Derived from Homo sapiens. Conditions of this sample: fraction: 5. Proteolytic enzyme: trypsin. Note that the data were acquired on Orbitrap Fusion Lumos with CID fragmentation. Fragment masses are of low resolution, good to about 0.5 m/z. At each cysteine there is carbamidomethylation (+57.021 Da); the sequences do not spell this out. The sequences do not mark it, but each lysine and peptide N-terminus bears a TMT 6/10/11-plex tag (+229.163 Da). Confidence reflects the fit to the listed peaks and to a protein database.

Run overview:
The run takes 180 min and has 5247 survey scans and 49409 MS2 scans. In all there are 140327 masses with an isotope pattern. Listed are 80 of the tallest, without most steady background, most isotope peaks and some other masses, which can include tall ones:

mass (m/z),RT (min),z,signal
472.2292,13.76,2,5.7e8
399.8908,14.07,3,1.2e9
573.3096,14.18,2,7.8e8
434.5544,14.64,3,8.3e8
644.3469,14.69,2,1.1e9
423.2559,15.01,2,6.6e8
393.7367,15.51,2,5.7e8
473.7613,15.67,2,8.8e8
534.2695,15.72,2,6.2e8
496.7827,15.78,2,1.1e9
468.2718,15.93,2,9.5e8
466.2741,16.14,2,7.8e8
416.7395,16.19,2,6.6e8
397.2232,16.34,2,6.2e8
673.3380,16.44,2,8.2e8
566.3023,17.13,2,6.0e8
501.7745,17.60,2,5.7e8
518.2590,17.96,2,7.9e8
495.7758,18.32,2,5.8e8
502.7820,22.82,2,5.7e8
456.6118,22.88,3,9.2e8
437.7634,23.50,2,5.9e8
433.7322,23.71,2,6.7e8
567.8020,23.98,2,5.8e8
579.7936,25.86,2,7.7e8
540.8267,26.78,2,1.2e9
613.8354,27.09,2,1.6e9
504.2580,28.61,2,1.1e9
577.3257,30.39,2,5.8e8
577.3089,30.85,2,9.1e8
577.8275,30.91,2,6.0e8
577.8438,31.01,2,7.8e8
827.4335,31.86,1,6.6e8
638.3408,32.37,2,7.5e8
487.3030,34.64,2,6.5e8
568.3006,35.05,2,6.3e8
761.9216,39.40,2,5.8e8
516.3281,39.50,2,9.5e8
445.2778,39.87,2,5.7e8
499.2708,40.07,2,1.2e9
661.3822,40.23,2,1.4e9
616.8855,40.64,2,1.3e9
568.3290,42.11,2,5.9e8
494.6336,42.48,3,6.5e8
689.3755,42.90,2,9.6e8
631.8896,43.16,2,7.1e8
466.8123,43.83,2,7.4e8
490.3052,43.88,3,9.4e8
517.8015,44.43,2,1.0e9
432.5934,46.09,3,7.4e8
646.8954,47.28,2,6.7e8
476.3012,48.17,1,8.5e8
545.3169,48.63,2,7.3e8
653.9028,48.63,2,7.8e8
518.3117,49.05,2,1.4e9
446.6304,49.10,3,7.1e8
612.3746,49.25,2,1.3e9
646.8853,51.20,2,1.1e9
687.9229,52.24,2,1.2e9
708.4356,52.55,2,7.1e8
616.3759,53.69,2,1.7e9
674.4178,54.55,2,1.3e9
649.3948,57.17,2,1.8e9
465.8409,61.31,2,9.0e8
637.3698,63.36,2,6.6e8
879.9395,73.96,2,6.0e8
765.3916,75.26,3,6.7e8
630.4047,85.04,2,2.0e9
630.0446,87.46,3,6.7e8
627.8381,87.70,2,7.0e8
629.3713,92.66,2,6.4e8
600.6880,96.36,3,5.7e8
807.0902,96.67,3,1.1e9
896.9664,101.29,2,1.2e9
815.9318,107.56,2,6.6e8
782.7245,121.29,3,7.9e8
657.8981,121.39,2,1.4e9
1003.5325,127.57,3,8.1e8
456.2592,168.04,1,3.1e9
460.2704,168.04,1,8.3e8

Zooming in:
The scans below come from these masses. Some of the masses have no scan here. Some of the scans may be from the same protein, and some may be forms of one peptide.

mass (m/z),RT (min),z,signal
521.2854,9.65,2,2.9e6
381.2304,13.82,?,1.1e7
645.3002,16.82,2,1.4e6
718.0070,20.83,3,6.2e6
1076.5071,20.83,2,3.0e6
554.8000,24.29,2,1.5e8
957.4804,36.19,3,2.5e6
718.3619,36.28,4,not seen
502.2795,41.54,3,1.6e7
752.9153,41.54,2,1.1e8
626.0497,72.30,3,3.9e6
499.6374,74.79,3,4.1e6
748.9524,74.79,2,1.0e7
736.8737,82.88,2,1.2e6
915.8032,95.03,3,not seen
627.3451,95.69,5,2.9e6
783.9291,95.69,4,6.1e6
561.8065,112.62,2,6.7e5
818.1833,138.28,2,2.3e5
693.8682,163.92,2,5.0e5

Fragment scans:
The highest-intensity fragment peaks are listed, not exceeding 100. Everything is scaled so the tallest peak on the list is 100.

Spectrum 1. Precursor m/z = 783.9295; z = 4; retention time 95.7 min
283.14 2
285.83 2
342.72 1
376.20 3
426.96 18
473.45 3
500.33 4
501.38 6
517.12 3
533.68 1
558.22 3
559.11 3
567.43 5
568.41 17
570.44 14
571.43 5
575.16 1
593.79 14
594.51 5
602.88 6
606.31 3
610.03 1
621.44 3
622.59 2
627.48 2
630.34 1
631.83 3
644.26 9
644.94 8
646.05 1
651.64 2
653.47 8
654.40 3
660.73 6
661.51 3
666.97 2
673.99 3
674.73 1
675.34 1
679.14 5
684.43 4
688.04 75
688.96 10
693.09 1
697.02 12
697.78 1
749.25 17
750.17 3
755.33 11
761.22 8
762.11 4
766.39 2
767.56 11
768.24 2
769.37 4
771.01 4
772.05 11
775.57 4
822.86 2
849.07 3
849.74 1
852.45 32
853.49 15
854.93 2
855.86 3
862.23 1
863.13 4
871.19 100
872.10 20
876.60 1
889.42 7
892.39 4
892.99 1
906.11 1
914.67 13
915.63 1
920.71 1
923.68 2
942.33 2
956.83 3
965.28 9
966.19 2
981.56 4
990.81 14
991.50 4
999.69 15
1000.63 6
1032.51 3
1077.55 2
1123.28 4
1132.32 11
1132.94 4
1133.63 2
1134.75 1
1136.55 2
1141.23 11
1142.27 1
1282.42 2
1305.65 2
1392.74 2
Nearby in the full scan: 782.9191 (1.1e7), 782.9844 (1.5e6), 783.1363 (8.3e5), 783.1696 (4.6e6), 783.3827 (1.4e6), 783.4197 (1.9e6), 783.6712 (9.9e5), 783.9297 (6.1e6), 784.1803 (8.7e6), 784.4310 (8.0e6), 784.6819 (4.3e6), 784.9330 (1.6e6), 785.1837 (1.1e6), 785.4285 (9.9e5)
ID: YDIPATAATATSPTPNPVPSVPANPPK
Reliability: 99%
Fragment annotation: y1 (376.20), y2 (473.45), y3 (570.44), y3++ (285.83), y4 (684.43), y5 (755.33), y6 (852.45), y6++ (426.96), y9++ (568.41), y13++ (772.05), y15++ (871.19), y16++ (914.67), y17++ (965.28), b3 (621.44), b8 (1032.51), b9 (1133.63), b12 (1392.74), b12++ (697.02), b18++ (999.69), b21++ (1141.23), b12-H2O++ (688.04), b18-H2O++ (990.81), b21-H2O++ (1132.32), y3 iso1 (571.43), y6 iso1 (853.49), b9 iso1 (1134.75)

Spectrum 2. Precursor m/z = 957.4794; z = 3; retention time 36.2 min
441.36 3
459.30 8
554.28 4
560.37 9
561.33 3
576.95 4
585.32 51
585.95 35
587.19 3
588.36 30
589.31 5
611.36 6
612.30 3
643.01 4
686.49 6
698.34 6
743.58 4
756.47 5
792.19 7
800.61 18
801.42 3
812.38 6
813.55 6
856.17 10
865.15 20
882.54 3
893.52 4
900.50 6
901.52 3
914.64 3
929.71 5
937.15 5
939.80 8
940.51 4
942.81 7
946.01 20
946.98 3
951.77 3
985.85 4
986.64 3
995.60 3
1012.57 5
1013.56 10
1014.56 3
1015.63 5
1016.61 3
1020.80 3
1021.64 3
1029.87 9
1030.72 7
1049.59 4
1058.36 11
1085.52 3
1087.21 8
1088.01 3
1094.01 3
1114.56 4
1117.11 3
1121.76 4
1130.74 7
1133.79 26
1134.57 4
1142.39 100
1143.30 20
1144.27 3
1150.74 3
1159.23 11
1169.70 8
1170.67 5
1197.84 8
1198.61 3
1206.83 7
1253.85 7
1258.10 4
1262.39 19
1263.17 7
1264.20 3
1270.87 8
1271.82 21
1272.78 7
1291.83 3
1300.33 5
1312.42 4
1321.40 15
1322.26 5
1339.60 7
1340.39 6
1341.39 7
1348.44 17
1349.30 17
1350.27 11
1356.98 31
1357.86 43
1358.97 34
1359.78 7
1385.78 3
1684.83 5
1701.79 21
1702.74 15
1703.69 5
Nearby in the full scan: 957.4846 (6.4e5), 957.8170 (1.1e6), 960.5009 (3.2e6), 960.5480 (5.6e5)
ID: TQEPAGSLEENNSDKNSGPQGPR
Reliability: 99%
Fragment annotation: y5 (554.28), y6 (611.36), y7 (698.34), y8 (812.38), y9 (1169.70), y9++ (585.32), y11++ (686.49), y12++ (743.58), y13++ (800.61), y14++ (865.15), y18++ (1058.36), y20++ (1142.39), b2 (459.30), b3 (588.36), b5 (756.47), b7 (900.50), b8 (1013.56), b11 (1385.78), b14 (1701.79), b16++ (1087.21), b17++ (1130.74), b18++ (1159.23), b20++ (1271.82), b21++ (1300.33), b22++ (1348.44), y14-H2O++ (856.17), y21-H2O++ (1197.84), b2-H2O (441.36), b7-H2O (882.54), b8-H2O (995.60), a3 (560.37), y17++ or b15++ (1029.87), b3 iso1 (589.31), b7 iso1 (901.52), b8 iso1 (1014.56), y9 iso1 (1170.67), b14 iso1 (1702.74)

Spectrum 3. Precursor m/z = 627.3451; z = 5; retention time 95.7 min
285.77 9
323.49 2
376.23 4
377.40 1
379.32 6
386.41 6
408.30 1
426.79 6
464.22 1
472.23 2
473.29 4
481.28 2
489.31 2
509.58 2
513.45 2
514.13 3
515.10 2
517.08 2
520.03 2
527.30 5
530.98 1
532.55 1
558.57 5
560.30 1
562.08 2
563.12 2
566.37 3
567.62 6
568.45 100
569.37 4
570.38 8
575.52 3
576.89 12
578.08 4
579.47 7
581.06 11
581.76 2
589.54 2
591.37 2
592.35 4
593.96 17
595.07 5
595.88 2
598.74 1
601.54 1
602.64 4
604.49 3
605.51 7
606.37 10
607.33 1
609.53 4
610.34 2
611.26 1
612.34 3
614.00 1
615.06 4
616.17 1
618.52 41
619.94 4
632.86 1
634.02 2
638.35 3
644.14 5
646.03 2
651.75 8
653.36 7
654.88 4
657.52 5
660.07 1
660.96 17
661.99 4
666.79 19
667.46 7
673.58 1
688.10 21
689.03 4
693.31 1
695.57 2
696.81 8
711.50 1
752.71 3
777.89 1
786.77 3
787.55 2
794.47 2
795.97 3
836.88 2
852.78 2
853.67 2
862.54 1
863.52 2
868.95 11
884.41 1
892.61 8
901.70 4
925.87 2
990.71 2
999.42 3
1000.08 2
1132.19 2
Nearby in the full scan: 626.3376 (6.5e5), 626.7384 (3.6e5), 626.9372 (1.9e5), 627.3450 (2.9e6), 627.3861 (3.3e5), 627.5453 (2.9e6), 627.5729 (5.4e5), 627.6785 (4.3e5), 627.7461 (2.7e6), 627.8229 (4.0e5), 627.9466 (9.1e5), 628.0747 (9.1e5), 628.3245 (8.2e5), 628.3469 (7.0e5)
The same neutral mass as scan 1, at another charge and at about the same time. The peaks in common include that scan's y1, y2, y3, y3++ and y9++.
ID: YDIPATAATATSPTPNPVPSVPANPPK
Reliability: 90%
Fragment annotation: y1 (376.23), y2 (473.29), y3 (570.38), y3++ (285.77), y9++ (568.45), y11++ (666.79), b16-H2O++ (892.61), y1 iso1 (377.40)

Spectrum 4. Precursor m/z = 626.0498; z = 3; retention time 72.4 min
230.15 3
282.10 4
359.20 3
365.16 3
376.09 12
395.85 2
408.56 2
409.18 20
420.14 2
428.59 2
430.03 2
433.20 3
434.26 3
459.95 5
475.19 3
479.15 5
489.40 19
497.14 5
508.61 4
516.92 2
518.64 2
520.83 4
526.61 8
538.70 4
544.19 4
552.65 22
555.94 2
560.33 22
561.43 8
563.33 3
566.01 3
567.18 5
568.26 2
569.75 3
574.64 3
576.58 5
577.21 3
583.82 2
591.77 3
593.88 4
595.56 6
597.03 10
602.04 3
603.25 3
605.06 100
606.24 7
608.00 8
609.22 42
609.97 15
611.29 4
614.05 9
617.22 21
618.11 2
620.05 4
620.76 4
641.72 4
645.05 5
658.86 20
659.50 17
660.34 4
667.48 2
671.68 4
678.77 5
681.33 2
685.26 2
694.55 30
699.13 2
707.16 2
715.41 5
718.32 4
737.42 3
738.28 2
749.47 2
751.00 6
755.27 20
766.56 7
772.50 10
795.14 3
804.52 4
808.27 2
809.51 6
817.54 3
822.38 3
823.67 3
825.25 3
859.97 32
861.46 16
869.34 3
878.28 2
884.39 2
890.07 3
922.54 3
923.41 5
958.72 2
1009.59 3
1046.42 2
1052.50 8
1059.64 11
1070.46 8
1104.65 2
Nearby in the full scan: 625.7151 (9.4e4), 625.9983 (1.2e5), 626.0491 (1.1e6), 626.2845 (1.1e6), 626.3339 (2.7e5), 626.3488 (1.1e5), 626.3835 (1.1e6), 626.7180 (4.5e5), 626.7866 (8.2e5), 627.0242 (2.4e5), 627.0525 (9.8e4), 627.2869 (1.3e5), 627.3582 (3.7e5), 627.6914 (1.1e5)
ID: DKDTGELVALK
Reliability: 99%
Fragment annotation: y1 (376.09), y2 (489.40), y3 (560.33), y4 (659.50), y5 (772.50), y8 (1059.64), b3 (817.54), b3++ (409.18), b6 (1104.65), b6++ (552.65), b7++ (609.22), b8++ (658.86), b9++ (694.55), y3 iso1 (561.43), y4 iso1 (660.34)

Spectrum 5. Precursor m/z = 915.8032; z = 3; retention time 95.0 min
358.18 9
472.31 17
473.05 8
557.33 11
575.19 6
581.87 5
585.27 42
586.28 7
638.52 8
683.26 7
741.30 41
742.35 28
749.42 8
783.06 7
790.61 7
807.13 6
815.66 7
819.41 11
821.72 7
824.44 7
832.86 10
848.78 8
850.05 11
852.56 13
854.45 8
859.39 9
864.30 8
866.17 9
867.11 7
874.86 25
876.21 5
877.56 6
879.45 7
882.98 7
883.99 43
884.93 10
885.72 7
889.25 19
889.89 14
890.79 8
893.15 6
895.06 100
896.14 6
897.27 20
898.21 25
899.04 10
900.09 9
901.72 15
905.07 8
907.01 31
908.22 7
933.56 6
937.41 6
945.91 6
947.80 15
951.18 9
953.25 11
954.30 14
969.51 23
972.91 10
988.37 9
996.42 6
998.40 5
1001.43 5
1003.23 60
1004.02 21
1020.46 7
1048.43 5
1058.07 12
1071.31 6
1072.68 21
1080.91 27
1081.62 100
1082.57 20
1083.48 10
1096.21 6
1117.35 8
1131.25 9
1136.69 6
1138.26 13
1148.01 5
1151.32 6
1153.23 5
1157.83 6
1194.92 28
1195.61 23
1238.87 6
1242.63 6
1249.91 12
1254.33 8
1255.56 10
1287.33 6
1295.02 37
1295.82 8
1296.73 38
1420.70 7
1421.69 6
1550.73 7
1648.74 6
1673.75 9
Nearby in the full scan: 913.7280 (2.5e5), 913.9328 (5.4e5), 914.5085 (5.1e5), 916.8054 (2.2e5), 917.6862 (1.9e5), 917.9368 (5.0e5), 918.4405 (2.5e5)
ID: QNIPASELPVAVTSRPDCYWGR
Reliability: 90%
Fragment annotation: y5 (741.30), y14++ (832.86), y15++ (889.25), y19++ (1080.91), y21++ (1194.92), b1 (358.18), b2 (472.31), b3 (585.27), b7 (969.51), b14++ (819.41), b15++ (897.27), b17++ (1003.23), a3 (557.33), y7 or y16++ (953.25), b3 iso1 (586.28)

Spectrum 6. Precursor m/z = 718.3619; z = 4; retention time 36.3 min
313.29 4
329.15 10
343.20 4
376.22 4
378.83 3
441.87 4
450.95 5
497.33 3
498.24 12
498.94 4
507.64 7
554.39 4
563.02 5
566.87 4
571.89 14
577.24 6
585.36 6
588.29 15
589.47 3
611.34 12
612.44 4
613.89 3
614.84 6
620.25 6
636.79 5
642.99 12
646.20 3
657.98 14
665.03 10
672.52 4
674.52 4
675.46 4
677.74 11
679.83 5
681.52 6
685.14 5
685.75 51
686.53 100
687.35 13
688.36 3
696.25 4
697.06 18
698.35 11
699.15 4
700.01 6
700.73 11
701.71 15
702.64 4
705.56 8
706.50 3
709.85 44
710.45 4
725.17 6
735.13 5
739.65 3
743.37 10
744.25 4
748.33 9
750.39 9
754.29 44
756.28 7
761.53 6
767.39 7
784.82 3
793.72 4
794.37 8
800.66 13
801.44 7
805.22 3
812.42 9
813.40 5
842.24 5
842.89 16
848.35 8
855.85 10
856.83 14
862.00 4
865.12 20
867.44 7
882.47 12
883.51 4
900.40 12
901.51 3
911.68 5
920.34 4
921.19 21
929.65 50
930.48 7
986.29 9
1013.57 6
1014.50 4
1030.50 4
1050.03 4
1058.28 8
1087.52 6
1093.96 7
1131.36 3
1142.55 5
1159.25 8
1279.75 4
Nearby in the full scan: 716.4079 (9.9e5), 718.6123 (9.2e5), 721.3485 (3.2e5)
The same neutral mass as scan 2, in a different charge state and at about the same time. Shared peaks include scan 2's y5, y6, y7, y8, y11++, y12++, y13++ and y14++.
ID: TQEPAGSLEENNSDKNSGPQGPR
Reliability: 99%
Fragment annotation: y3 (329.15), y5 (554.39), y6 (611.34), y7 (698.35), y8 (812.42), y10++ (642.99), y11++ (686.53), y12++ (743.37), y13++ (800.66), y14++ (865.12), y15++ (929.65), y16++ (986.29), y16+++ (657.98), b3 (588.29), b7 (900.40), b8 (1013.57), b9 (1142.55), b12++ (750.39), b7-H2O (882.47), b14-H2O++ or b14-NH3++ (842.89), b3 iso1 (589.47), y6 iso1 (612.44), y7 iso1 (699.15), b7 iso1 (901.51), b8 iso1 (1014.50)

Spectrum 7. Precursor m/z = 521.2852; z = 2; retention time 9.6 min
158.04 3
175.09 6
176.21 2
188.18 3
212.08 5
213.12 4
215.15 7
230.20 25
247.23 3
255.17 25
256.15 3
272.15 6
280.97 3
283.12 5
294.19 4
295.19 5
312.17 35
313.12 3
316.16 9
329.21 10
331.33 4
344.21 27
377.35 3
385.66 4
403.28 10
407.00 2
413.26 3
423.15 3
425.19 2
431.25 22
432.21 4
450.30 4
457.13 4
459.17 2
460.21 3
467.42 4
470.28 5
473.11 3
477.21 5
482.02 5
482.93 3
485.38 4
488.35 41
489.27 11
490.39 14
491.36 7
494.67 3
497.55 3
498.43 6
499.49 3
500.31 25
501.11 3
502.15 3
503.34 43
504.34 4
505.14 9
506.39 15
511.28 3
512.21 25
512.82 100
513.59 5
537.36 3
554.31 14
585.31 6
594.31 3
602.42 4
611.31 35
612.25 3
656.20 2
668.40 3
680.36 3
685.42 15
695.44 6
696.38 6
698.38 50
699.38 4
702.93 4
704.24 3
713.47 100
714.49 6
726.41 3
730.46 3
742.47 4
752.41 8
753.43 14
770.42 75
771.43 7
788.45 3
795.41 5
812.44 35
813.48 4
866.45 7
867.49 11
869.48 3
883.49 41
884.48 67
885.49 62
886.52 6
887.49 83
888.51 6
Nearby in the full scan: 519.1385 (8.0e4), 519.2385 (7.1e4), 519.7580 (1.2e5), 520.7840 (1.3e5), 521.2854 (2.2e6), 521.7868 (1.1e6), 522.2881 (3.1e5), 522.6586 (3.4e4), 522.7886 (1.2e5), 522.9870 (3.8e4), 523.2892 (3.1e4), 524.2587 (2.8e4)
Relative to scan 2, the neutral mass is about 1828.86 Da lighter. Shared peaks include scan 2's y5, y6 and y7.
ID: NSGPQGPR
Reliability: 99%
Fragment annotation: y1 (175.09), y2 (272.15), y3 (329.21), y5 (554.31), y6 (611.31), y7 (698.38), b1 (344.21), b2 (431.25), b3 (488.35), b4 (585.31), b5 (713.47), b6 (770.42), b7 (867.49), y2-NH3 (255.17), y3-NH3 (312.17), y6-NH3 (594.31), y7-H2O (680.36), b2-H2O (413.26), b3-H2O (470.28), b5-H2O (695.44), b6-H2O (752.41), b6-NH3 (753.43), a1 (316.16), a2 (403.28), a5 (685.42), prec-H2O++ (512.21), b2 iso1 (432.21), b3 iso1 (489.27), y6 iso1 (612.25), y7 iso1 (699.38), b5 iso1 (714.49), b6 iso1 (771.43)

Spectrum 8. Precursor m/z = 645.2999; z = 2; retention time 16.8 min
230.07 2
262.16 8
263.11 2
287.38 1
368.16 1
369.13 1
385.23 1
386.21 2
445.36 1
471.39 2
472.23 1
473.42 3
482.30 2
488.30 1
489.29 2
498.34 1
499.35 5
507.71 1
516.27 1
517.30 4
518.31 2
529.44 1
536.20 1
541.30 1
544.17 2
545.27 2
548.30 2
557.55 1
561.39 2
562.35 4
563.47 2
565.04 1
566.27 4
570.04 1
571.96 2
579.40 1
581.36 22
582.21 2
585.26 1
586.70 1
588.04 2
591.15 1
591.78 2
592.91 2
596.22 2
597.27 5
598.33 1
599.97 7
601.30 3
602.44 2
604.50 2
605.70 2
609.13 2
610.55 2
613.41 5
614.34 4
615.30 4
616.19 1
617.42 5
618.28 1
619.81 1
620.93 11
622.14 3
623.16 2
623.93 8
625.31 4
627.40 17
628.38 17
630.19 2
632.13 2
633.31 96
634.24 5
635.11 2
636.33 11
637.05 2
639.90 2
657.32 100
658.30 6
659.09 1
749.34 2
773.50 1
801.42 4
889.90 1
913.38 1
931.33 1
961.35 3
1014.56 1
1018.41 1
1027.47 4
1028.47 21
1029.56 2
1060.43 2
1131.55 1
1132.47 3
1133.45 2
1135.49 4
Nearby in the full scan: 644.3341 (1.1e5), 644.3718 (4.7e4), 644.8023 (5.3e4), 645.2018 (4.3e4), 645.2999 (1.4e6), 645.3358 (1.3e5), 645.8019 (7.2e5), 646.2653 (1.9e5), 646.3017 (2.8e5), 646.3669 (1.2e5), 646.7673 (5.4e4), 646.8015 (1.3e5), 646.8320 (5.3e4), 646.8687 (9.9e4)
ID: GCADPACGPR
Reliability: 65%
Fragment annotation: y4 (489.29), y6 (657.32), b4 (633.31), b6 (801.42), b7 (961.35), prec-H2O++ (636.33), b4 iso1 (634.24), y6 iso1 (658.30)

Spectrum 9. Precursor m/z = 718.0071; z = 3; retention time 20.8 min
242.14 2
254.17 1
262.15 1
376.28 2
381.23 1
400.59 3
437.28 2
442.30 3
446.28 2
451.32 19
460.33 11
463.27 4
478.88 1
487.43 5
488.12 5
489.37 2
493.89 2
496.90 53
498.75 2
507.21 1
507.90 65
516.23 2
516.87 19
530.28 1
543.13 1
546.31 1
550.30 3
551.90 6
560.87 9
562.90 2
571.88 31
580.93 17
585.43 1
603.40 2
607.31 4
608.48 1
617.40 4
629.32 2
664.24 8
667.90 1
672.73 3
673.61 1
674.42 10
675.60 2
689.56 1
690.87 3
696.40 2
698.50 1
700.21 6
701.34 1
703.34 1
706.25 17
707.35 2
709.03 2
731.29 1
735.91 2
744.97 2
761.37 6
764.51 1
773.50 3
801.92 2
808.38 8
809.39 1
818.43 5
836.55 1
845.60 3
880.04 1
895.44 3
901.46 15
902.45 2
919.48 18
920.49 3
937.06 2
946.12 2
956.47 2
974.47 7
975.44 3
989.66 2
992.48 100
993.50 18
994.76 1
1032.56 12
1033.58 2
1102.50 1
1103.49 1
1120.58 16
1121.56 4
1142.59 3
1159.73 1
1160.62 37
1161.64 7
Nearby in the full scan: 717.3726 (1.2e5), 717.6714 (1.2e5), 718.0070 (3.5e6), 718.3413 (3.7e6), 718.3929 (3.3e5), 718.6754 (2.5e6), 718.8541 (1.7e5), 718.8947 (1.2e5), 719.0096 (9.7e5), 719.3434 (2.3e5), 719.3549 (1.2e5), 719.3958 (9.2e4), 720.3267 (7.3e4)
ID: DGSGGASGTLQPSSGGGSSNSR
Reliability: 99%
Fragment annotation: y4 (463.27), y5 (550.30), y6 (607.31), y7 (664.24), y9 (808.38), y10 (895.44), y11 (992.48), y11++ (496.90), y12 (1120.58), y12++ (560.87), y13++ (617.40), y15++ (696.40), b6 (674.42), b7 (761.37), b8 (818.43), b9 (919.48), b9++ (460.33), b10 (1032.56), b10++ (516.87), b11 (1160.62), b11++ (580.93), b12++ (629.32), b16++ (773.50), b18++ (845.60), b20++ (946.12), y4-NH3 (446.28), y11-H2O (974.47), y12-H2O++ (551.90), b9-H2O (901.46), b11-H2O (1142.59), b11-H2O++ (571.88), b15-H2O++ (735.91), y6 iso1 (608.48), b6 iso1 (675.60), y9 iso1 (809.39), b9-H2O iso1 (902.45), b9 iso1 (920.49), y11 iso1 (993.50), b10 iso1 (1033.58), y12 iso1 (1121.56), b11 iso1 (1161.64)

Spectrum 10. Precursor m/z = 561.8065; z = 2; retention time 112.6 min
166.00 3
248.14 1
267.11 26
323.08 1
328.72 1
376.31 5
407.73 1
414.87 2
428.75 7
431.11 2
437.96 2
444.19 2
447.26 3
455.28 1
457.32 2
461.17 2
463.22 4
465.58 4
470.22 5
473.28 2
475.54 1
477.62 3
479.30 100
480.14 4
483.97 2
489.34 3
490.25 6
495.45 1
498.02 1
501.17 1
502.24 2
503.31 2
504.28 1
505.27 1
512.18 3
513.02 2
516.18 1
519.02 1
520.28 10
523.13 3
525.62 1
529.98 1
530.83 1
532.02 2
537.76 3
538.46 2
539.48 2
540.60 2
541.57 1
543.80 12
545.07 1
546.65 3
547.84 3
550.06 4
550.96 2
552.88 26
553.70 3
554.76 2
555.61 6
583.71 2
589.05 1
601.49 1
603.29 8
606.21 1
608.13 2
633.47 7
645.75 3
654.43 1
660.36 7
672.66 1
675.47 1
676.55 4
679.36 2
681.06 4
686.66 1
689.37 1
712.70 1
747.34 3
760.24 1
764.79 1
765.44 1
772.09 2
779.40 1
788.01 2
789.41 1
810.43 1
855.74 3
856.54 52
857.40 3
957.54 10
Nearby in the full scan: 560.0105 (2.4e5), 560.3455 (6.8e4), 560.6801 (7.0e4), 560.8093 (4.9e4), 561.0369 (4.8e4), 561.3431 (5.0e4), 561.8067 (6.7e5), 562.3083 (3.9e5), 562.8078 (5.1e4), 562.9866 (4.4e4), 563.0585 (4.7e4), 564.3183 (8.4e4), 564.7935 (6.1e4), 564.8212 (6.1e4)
ID: EMLGPVTF
Reliability: 99%
Fragment annotation: y1 (166.00), y2 (267.11), y4 (463.22), y5 (520.28), y6 (633.47), b2 (490.25), b3 (603.29), b4 (660.36), b6 (856.54), b7 (957.54), prec-H2O++ (552.88), b6 iso1 (857.40)

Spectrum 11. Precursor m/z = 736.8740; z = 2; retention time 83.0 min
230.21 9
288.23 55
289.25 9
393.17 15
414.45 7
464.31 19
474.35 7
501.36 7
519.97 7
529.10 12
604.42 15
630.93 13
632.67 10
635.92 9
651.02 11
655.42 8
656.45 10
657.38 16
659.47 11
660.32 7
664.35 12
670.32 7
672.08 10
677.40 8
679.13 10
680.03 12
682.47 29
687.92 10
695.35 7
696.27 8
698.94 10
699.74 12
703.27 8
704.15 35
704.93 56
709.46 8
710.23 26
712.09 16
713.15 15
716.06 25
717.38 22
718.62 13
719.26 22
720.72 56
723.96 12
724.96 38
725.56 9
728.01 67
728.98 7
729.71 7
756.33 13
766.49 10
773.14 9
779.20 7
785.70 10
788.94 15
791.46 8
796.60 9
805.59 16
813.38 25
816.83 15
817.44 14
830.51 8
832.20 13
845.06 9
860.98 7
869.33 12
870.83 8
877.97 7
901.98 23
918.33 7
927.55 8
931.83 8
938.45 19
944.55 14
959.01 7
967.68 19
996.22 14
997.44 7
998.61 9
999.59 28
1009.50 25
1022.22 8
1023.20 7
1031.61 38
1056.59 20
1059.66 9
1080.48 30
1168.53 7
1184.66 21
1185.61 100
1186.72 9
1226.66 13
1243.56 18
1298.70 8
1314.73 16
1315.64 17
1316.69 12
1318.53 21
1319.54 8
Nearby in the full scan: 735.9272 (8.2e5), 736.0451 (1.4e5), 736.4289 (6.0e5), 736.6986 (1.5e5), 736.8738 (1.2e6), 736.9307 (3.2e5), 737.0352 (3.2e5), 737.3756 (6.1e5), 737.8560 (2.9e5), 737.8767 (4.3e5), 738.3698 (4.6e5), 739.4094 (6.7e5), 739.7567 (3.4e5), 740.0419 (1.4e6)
ID: YAAFMNEELR
Reliability: 99%
Fragment annotation: y2 (288.23), y6 (791.46), y7 (938.45), y8 (1009.50), y9 (1080.48), b1 (393.17), b2 (464.31), b4 (682.47), b5 (813.38), b6 (927.55), b7 (1056.59), b8 (1185.61), b9 (1298.70), b4-H2O (664.35), b8-NH3 (1168.53), prec-H2O++ (728.01), b8 iso1 (1186.72)

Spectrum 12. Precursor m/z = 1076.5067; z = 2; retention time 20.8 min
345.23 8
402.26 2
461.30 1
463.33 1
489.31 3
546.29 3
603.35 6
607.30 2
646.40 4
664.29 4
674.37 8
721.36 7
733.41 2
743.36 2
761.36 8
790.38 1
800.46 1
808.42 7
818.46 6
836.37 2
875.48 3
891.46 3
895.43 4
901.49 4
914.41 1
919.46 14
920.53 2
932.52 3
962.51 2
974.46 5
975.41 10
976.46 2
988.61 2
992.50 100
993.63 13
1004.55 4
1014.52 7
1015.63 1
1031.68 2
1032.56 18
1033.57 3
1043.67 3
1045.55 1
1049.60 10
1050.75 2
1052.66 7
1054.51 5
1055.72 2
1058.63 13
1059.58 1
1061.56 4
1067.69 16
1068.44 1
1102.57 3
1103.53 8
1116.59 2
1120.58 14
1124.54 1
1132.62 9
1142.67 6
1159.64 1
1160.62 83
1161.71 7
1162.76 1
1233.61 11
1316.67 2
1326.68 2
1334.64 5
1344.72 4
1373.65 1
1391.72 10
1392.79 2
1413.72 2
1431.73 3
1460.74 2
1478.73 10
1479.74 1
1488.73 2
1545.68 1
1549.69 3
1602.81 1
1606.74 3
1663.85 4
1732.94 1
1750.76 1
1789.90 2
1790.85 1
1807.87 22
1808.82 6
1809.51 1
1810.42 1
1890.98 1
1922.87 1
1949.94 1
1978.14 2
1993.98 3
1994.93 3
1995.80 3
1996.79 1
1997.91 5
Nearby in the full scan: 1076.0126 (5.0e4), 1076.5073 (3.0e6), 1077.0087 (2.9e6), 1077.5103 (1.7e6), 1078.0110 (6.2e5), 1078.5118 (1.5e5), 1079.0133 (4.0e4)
The same neutral mass as scan 9, at another charge and at about the same time. Shared peaks include scan 9's b10, b11, y6, y7, y9, y10, y11 and y12.
ID: DGSGGASGTLQPSSGGGSSNSR
Reliability: 99%
Fragment annotation: y6 (607.30), y7 (664.29), y8 (721.36), y9 (808.42), y10 (895.43), y11 (992.50), y12 (1120.58), y13 (1233.61), y14 (1334.64), y15 (1391.72), y16 (1478.73), y17 (1549.69), y18 (1606.74), y19 (1663.85), y21 (1807.87), b1 (345.23), b3 (489.31), b4 (546.29), b5 (603.35), b6 (674.37), b7 (761.36), b8 (818.46), b9 (919.46), b10 (1032.56), b11 (1160.62), b13 (1344.72), b14 (1431.73), b15 (1488.73), b17 (1602.81), y11-H2O (974.46), y11-NH3 (975.41), y12-H2O (1102.57), y12-NH3 (1103.53), y21-H2O (1789.90), b9-H2O (901.49), b10-H2O (1014.52), b11-H2O (1142.67), a7 (733.41), a9 (891.46), a10 (1004.55), a11 (1132.62), prec-H2O++ (1067.69), b9 iso1 (920.53), y11-NH3 iso1 (976.46), y11 iso1 (993.63), b10-H2O iso1 (1015.63), b10 iso1 (1033.57), b11 iso1 (1161.71), y15 iso1 (1392.79), y16 iso1 (1479.74), y21 iso1 (1808.82)

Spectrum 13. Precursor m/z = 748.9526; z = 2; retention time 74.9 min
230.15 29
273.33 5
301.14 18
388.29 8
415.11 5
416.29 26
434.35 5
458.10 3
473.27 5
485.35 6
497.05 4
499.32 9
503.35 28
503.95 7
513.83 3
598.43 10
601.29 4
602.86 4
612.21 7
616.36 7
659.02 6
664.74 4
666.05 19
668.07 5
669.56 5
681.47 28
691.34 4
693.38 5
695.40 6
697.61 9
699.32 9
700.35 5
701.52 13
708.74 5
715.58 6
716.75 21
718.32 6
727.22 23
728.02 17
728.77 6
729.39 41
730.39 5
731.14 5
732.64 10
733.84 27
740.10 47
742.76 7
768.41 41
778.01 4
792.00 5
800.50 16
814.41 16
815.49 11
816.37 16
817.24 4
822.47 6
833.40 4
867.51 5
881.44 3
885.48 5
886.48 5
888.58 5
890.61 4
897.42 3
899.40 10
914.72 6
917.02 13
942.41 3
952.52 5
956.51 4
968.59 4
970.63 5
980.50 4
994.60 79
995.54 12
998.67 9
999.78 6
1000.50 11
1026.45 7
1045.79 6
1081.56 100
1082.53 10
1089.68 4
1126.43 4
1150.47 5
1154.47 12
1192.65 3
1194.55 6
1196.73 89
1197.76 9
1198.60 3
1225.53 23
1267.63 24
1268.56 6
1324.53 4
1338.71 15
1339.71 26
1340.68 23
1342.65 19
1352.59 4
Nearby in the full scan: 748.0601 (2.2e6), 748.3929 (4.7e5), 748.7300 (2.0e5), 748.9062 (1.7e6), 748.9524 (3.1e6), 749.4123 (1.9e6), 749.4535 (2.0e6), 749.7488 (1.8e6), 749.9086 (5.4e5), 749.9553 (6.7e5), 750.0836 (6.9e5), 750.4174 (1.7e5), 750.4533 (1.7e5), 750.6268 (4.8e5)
ID: APVTVTSLPAGVR
Reliability: 99%
Fragment annotation: y5 (499.32), y7 (699.32), y8 (800.50), y9 (899.40), y10 (1000.50), y12 (1196.73), b1 (301.14), b4 (598.43), b5 (697.61), b7 (885.48), b8 (998.67), y7-H2O (681.47), y9-H2O (881.44), b7-H2O (867.51), a1 (273.33), a5 (669.56), prec-H2O++ (740.10), y7 iso1 (700.35), b8 iso1 (999.78), y12 iso1 (1197.76)

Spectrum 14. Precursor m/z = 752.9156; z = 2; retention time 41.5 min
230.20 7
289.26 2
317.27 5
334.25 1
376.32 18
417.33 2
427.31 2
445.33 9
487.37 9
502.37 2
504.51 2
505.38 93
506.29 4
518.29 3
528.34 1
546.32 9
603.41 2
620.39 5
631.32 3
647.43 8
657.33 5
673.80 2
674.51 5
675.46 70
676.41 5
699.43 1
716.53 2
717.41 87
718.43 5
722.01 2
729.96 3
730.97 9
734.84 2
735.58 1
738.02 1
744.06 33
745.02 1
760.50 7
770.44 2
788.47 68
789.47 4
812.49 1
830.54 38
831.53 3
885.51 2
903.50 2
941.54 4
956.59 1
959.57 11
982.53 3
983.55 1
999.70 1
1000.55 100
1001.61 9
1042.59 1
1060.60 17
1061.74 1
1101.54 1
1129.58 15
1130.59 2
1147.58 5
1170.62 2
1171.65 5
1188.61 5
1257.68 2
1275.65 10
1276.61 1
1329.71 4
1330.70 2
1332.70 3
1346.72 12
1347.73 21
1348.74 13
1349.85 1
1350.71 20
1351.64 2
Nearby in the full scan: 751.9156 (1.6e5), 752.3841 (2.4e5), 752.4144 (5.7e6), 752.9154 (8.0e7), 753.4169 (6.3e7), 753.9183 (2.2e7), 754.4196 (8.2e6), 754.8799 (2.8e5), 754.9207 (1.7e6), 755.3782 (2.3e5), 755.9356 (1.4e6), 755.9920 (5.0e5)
ID: SQTELPDEK
Reliability: 99%
Fragment annotation: y1 (376.32), y2 (505.38), y3 (620.39), y4 (717.41), y5 (830.54), y6 (959.57), y7 (1060.60), y8 (1188.61), b1 (317.27), b2 (445.33), b3 (546.32), b4 (675.46), b5 (788.47), b6 (885.51), b7 (1000.55), b8 (1129.58), y2-H2O (487.37), y6-H2O (941.54), y8-H2O (1170.62), y8-NH3 (1171.65), b4-H2O (657.33), b5-H2O (770.44), b7-H2O (982.53), a2 (417.33), a3 (518.29), a4 (647.43), a5 (760.50), prec-H2O++ (744.06), y2 iso1 (506.29), b4 iso1 (676.41), y4 iso1 (718.43), b5 iso1 (789.47), y5 iso1 (831.53), b7 iso1 (1001.61), y7 iso1 (1061.74), b8 iso1 (1130.59)

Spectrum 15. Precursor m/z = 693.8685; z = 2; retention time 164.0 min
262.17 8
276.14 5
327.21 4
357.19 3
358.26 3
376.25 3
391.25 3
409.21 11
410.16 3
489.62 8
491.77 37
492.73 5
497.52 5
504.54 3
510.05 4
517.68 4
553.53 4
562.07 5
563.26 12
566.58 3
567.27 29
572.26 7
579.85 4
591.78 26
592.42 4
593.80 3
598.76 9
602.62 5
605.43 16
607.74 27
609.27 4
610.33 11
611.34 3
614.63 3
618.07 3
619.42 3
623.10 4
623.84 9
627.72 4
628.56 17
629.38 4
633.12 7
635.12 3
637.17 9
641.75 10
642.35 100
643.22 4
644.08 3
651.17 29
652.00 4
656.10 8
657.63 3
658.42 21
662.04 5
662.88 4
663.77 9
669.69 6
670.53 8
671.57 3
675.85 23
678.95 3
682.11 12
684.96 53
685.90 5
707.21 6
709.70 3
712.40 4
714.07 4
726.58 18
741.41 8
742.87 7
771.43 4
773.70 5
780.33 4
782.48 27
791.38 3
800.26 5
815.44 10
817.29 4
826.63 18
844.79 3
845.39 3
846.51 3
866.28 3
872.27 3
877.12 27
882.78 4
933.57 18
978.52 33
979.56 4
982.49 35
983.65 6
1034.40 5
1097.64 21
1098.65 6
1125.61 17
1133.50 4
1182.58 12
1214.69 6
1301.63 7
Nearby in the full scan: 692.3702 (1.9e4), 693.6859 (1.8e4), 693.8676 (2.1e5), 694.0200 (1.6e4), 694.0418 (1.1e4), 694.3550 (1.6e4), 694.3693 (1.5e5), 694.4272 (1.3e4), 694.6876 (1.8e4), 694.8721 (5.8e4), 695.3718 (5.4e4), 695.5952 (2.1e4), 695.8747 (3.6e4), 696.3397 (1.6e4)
ID: DFLPLYFGW
Reliability: 90%
Fragment annotation: y2 (262.17), y3 (409.21), y4 (572.26), y6 (782.48), b3 (605.43), b5 (815.44), b6 (978.52), b7 (1125.61), b8 (1182.58), y3-H2O (391.25), a7 (1097.64), prec-H2O++ (684.96), y3 iso1 (410.16), b6 iso1 (979.56)

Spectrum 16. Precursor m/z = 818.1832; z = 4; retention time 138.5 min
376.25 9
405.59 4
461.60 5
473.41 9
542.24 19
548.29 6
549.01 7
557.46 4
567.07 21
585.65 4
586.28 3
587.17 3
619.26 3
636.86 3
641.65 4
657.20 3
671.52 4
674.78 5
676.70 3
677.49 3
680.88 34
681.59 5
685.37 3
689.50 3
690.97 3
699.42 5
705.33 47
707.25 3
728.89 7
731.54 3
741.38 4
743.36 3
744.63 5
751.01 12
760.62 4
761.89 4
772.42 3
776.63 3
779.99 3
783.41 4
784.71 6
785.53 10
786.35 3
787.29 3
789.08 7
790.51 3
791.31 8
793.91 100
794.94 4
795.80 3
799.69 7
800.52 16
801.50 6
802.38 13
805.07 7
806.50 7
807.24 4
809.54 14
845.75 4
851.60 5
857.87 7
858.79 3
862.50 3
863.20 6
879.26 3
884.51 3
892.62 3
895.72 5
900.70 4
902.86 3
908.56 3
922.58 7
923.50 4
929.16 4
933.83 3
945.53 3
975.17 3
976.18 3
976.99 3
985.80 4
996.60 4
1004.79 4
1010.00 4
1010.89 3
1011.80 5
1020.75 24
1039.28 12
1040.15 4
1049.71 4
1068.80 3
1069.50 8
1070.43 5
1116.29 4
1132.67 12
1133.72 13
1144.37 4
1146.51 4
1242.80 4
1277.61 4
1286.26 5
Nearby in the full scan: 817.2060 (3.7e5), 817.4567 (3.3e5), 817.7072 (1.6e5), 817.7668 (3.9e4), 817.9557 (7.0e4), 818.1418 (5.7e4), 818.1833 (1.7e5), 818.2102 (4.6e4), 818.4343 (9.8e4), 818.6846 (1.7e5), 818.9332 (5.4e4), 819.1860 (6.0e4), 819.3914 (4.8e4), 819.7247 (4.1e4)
ID: HLLTDLPLPPELPGGDLS(ph)PPDSPEPK
Reliability: 95%
Fragment annotation: y1 (376.25), y2 (473.41), y4 (699.42), y18++ (1069.50), b5 (809.54), b6 (922.58), b8 (1132.67), b8++ (567.07), y14-H3PO4++ (802.38), b18-H3PO4++ (1039.28), y18-H3PO4++ or y17++ (1020.75), prec-H3PO4++++ (793.91)

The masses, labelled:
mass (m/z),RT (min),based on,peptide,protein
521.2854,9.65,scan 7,NSGPQGPR,CDK12
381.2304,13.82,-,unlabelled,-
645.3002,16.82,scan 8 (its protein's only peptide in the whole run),GCADPACGPR (uncertain),"LRP8, if the peptide is right (rests on one peptide)"
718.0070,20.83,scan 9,DGSGGASGTLQPSSGGGSSNSR,CDK12
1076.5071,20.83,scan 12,DGSGGASGTLQPSSGGGSSNSR,CDK12
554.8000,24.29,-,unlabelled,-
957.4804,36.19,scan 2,TQEPAGSLEENNSDKNSGPQGPR,CDK12
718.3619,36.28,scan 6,TQEPAGSLEENNSDKNSGPQGPR,CDK12
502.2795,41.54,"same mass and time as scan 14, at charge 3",SQTELPDEK,POP1
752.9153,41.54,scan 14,SQTELPDEK,POP1
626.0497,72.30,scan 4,DKDTGELVALK,CDK12
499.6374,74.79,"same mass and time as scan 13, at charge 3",APVTVTSLPAGVR,HCFC1
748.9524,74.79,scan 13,APVTVTSLPAGVR,HCFC1
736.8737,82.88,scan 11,YAAFMNEELR,SEPTIN11
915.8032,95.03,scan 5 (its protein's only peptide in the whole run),QNIPASELPVAVTSRPDCYWGR,CHFR (rests on one peptide)
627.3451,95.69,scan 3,YDIPATAATATSPTPNPVPSVPANPPK,HCFC1
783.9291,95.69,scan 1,YDIPATAATATSPTPNPVPSVPANPPK,HCFC1
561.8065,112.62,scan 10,EMLGPVTF,POP1
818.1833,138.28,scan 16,HLLTDLPLPPELPGGDLS(ph)PPDSPEPK,CDK12
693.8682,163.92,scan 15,DFLPLYFGW,CNP

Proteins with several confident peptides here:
- Scans 1, 3 and 13: 2 peptides of Host cell factor 1 (HCFC1, P51610). These scans cover residues 400-426 and 512-524 of its 2035 residues.
- Scans 2, 4, 6, 7, 9, 12 and 16: 5 peptides of Cyclin-dependent kinase 12 (CDK12, Q9NYV4). These scans cover residues 12-33, 664-689, 746-756 and 1220-1242 of its 1490 residues.
- Scans 10 and 14: 2 peptides of Ribonucleases P/MRP protein subunit POP1 (POP1, Q99575). These scans cover residues 303-310 and 371-379 of its 1024 residues.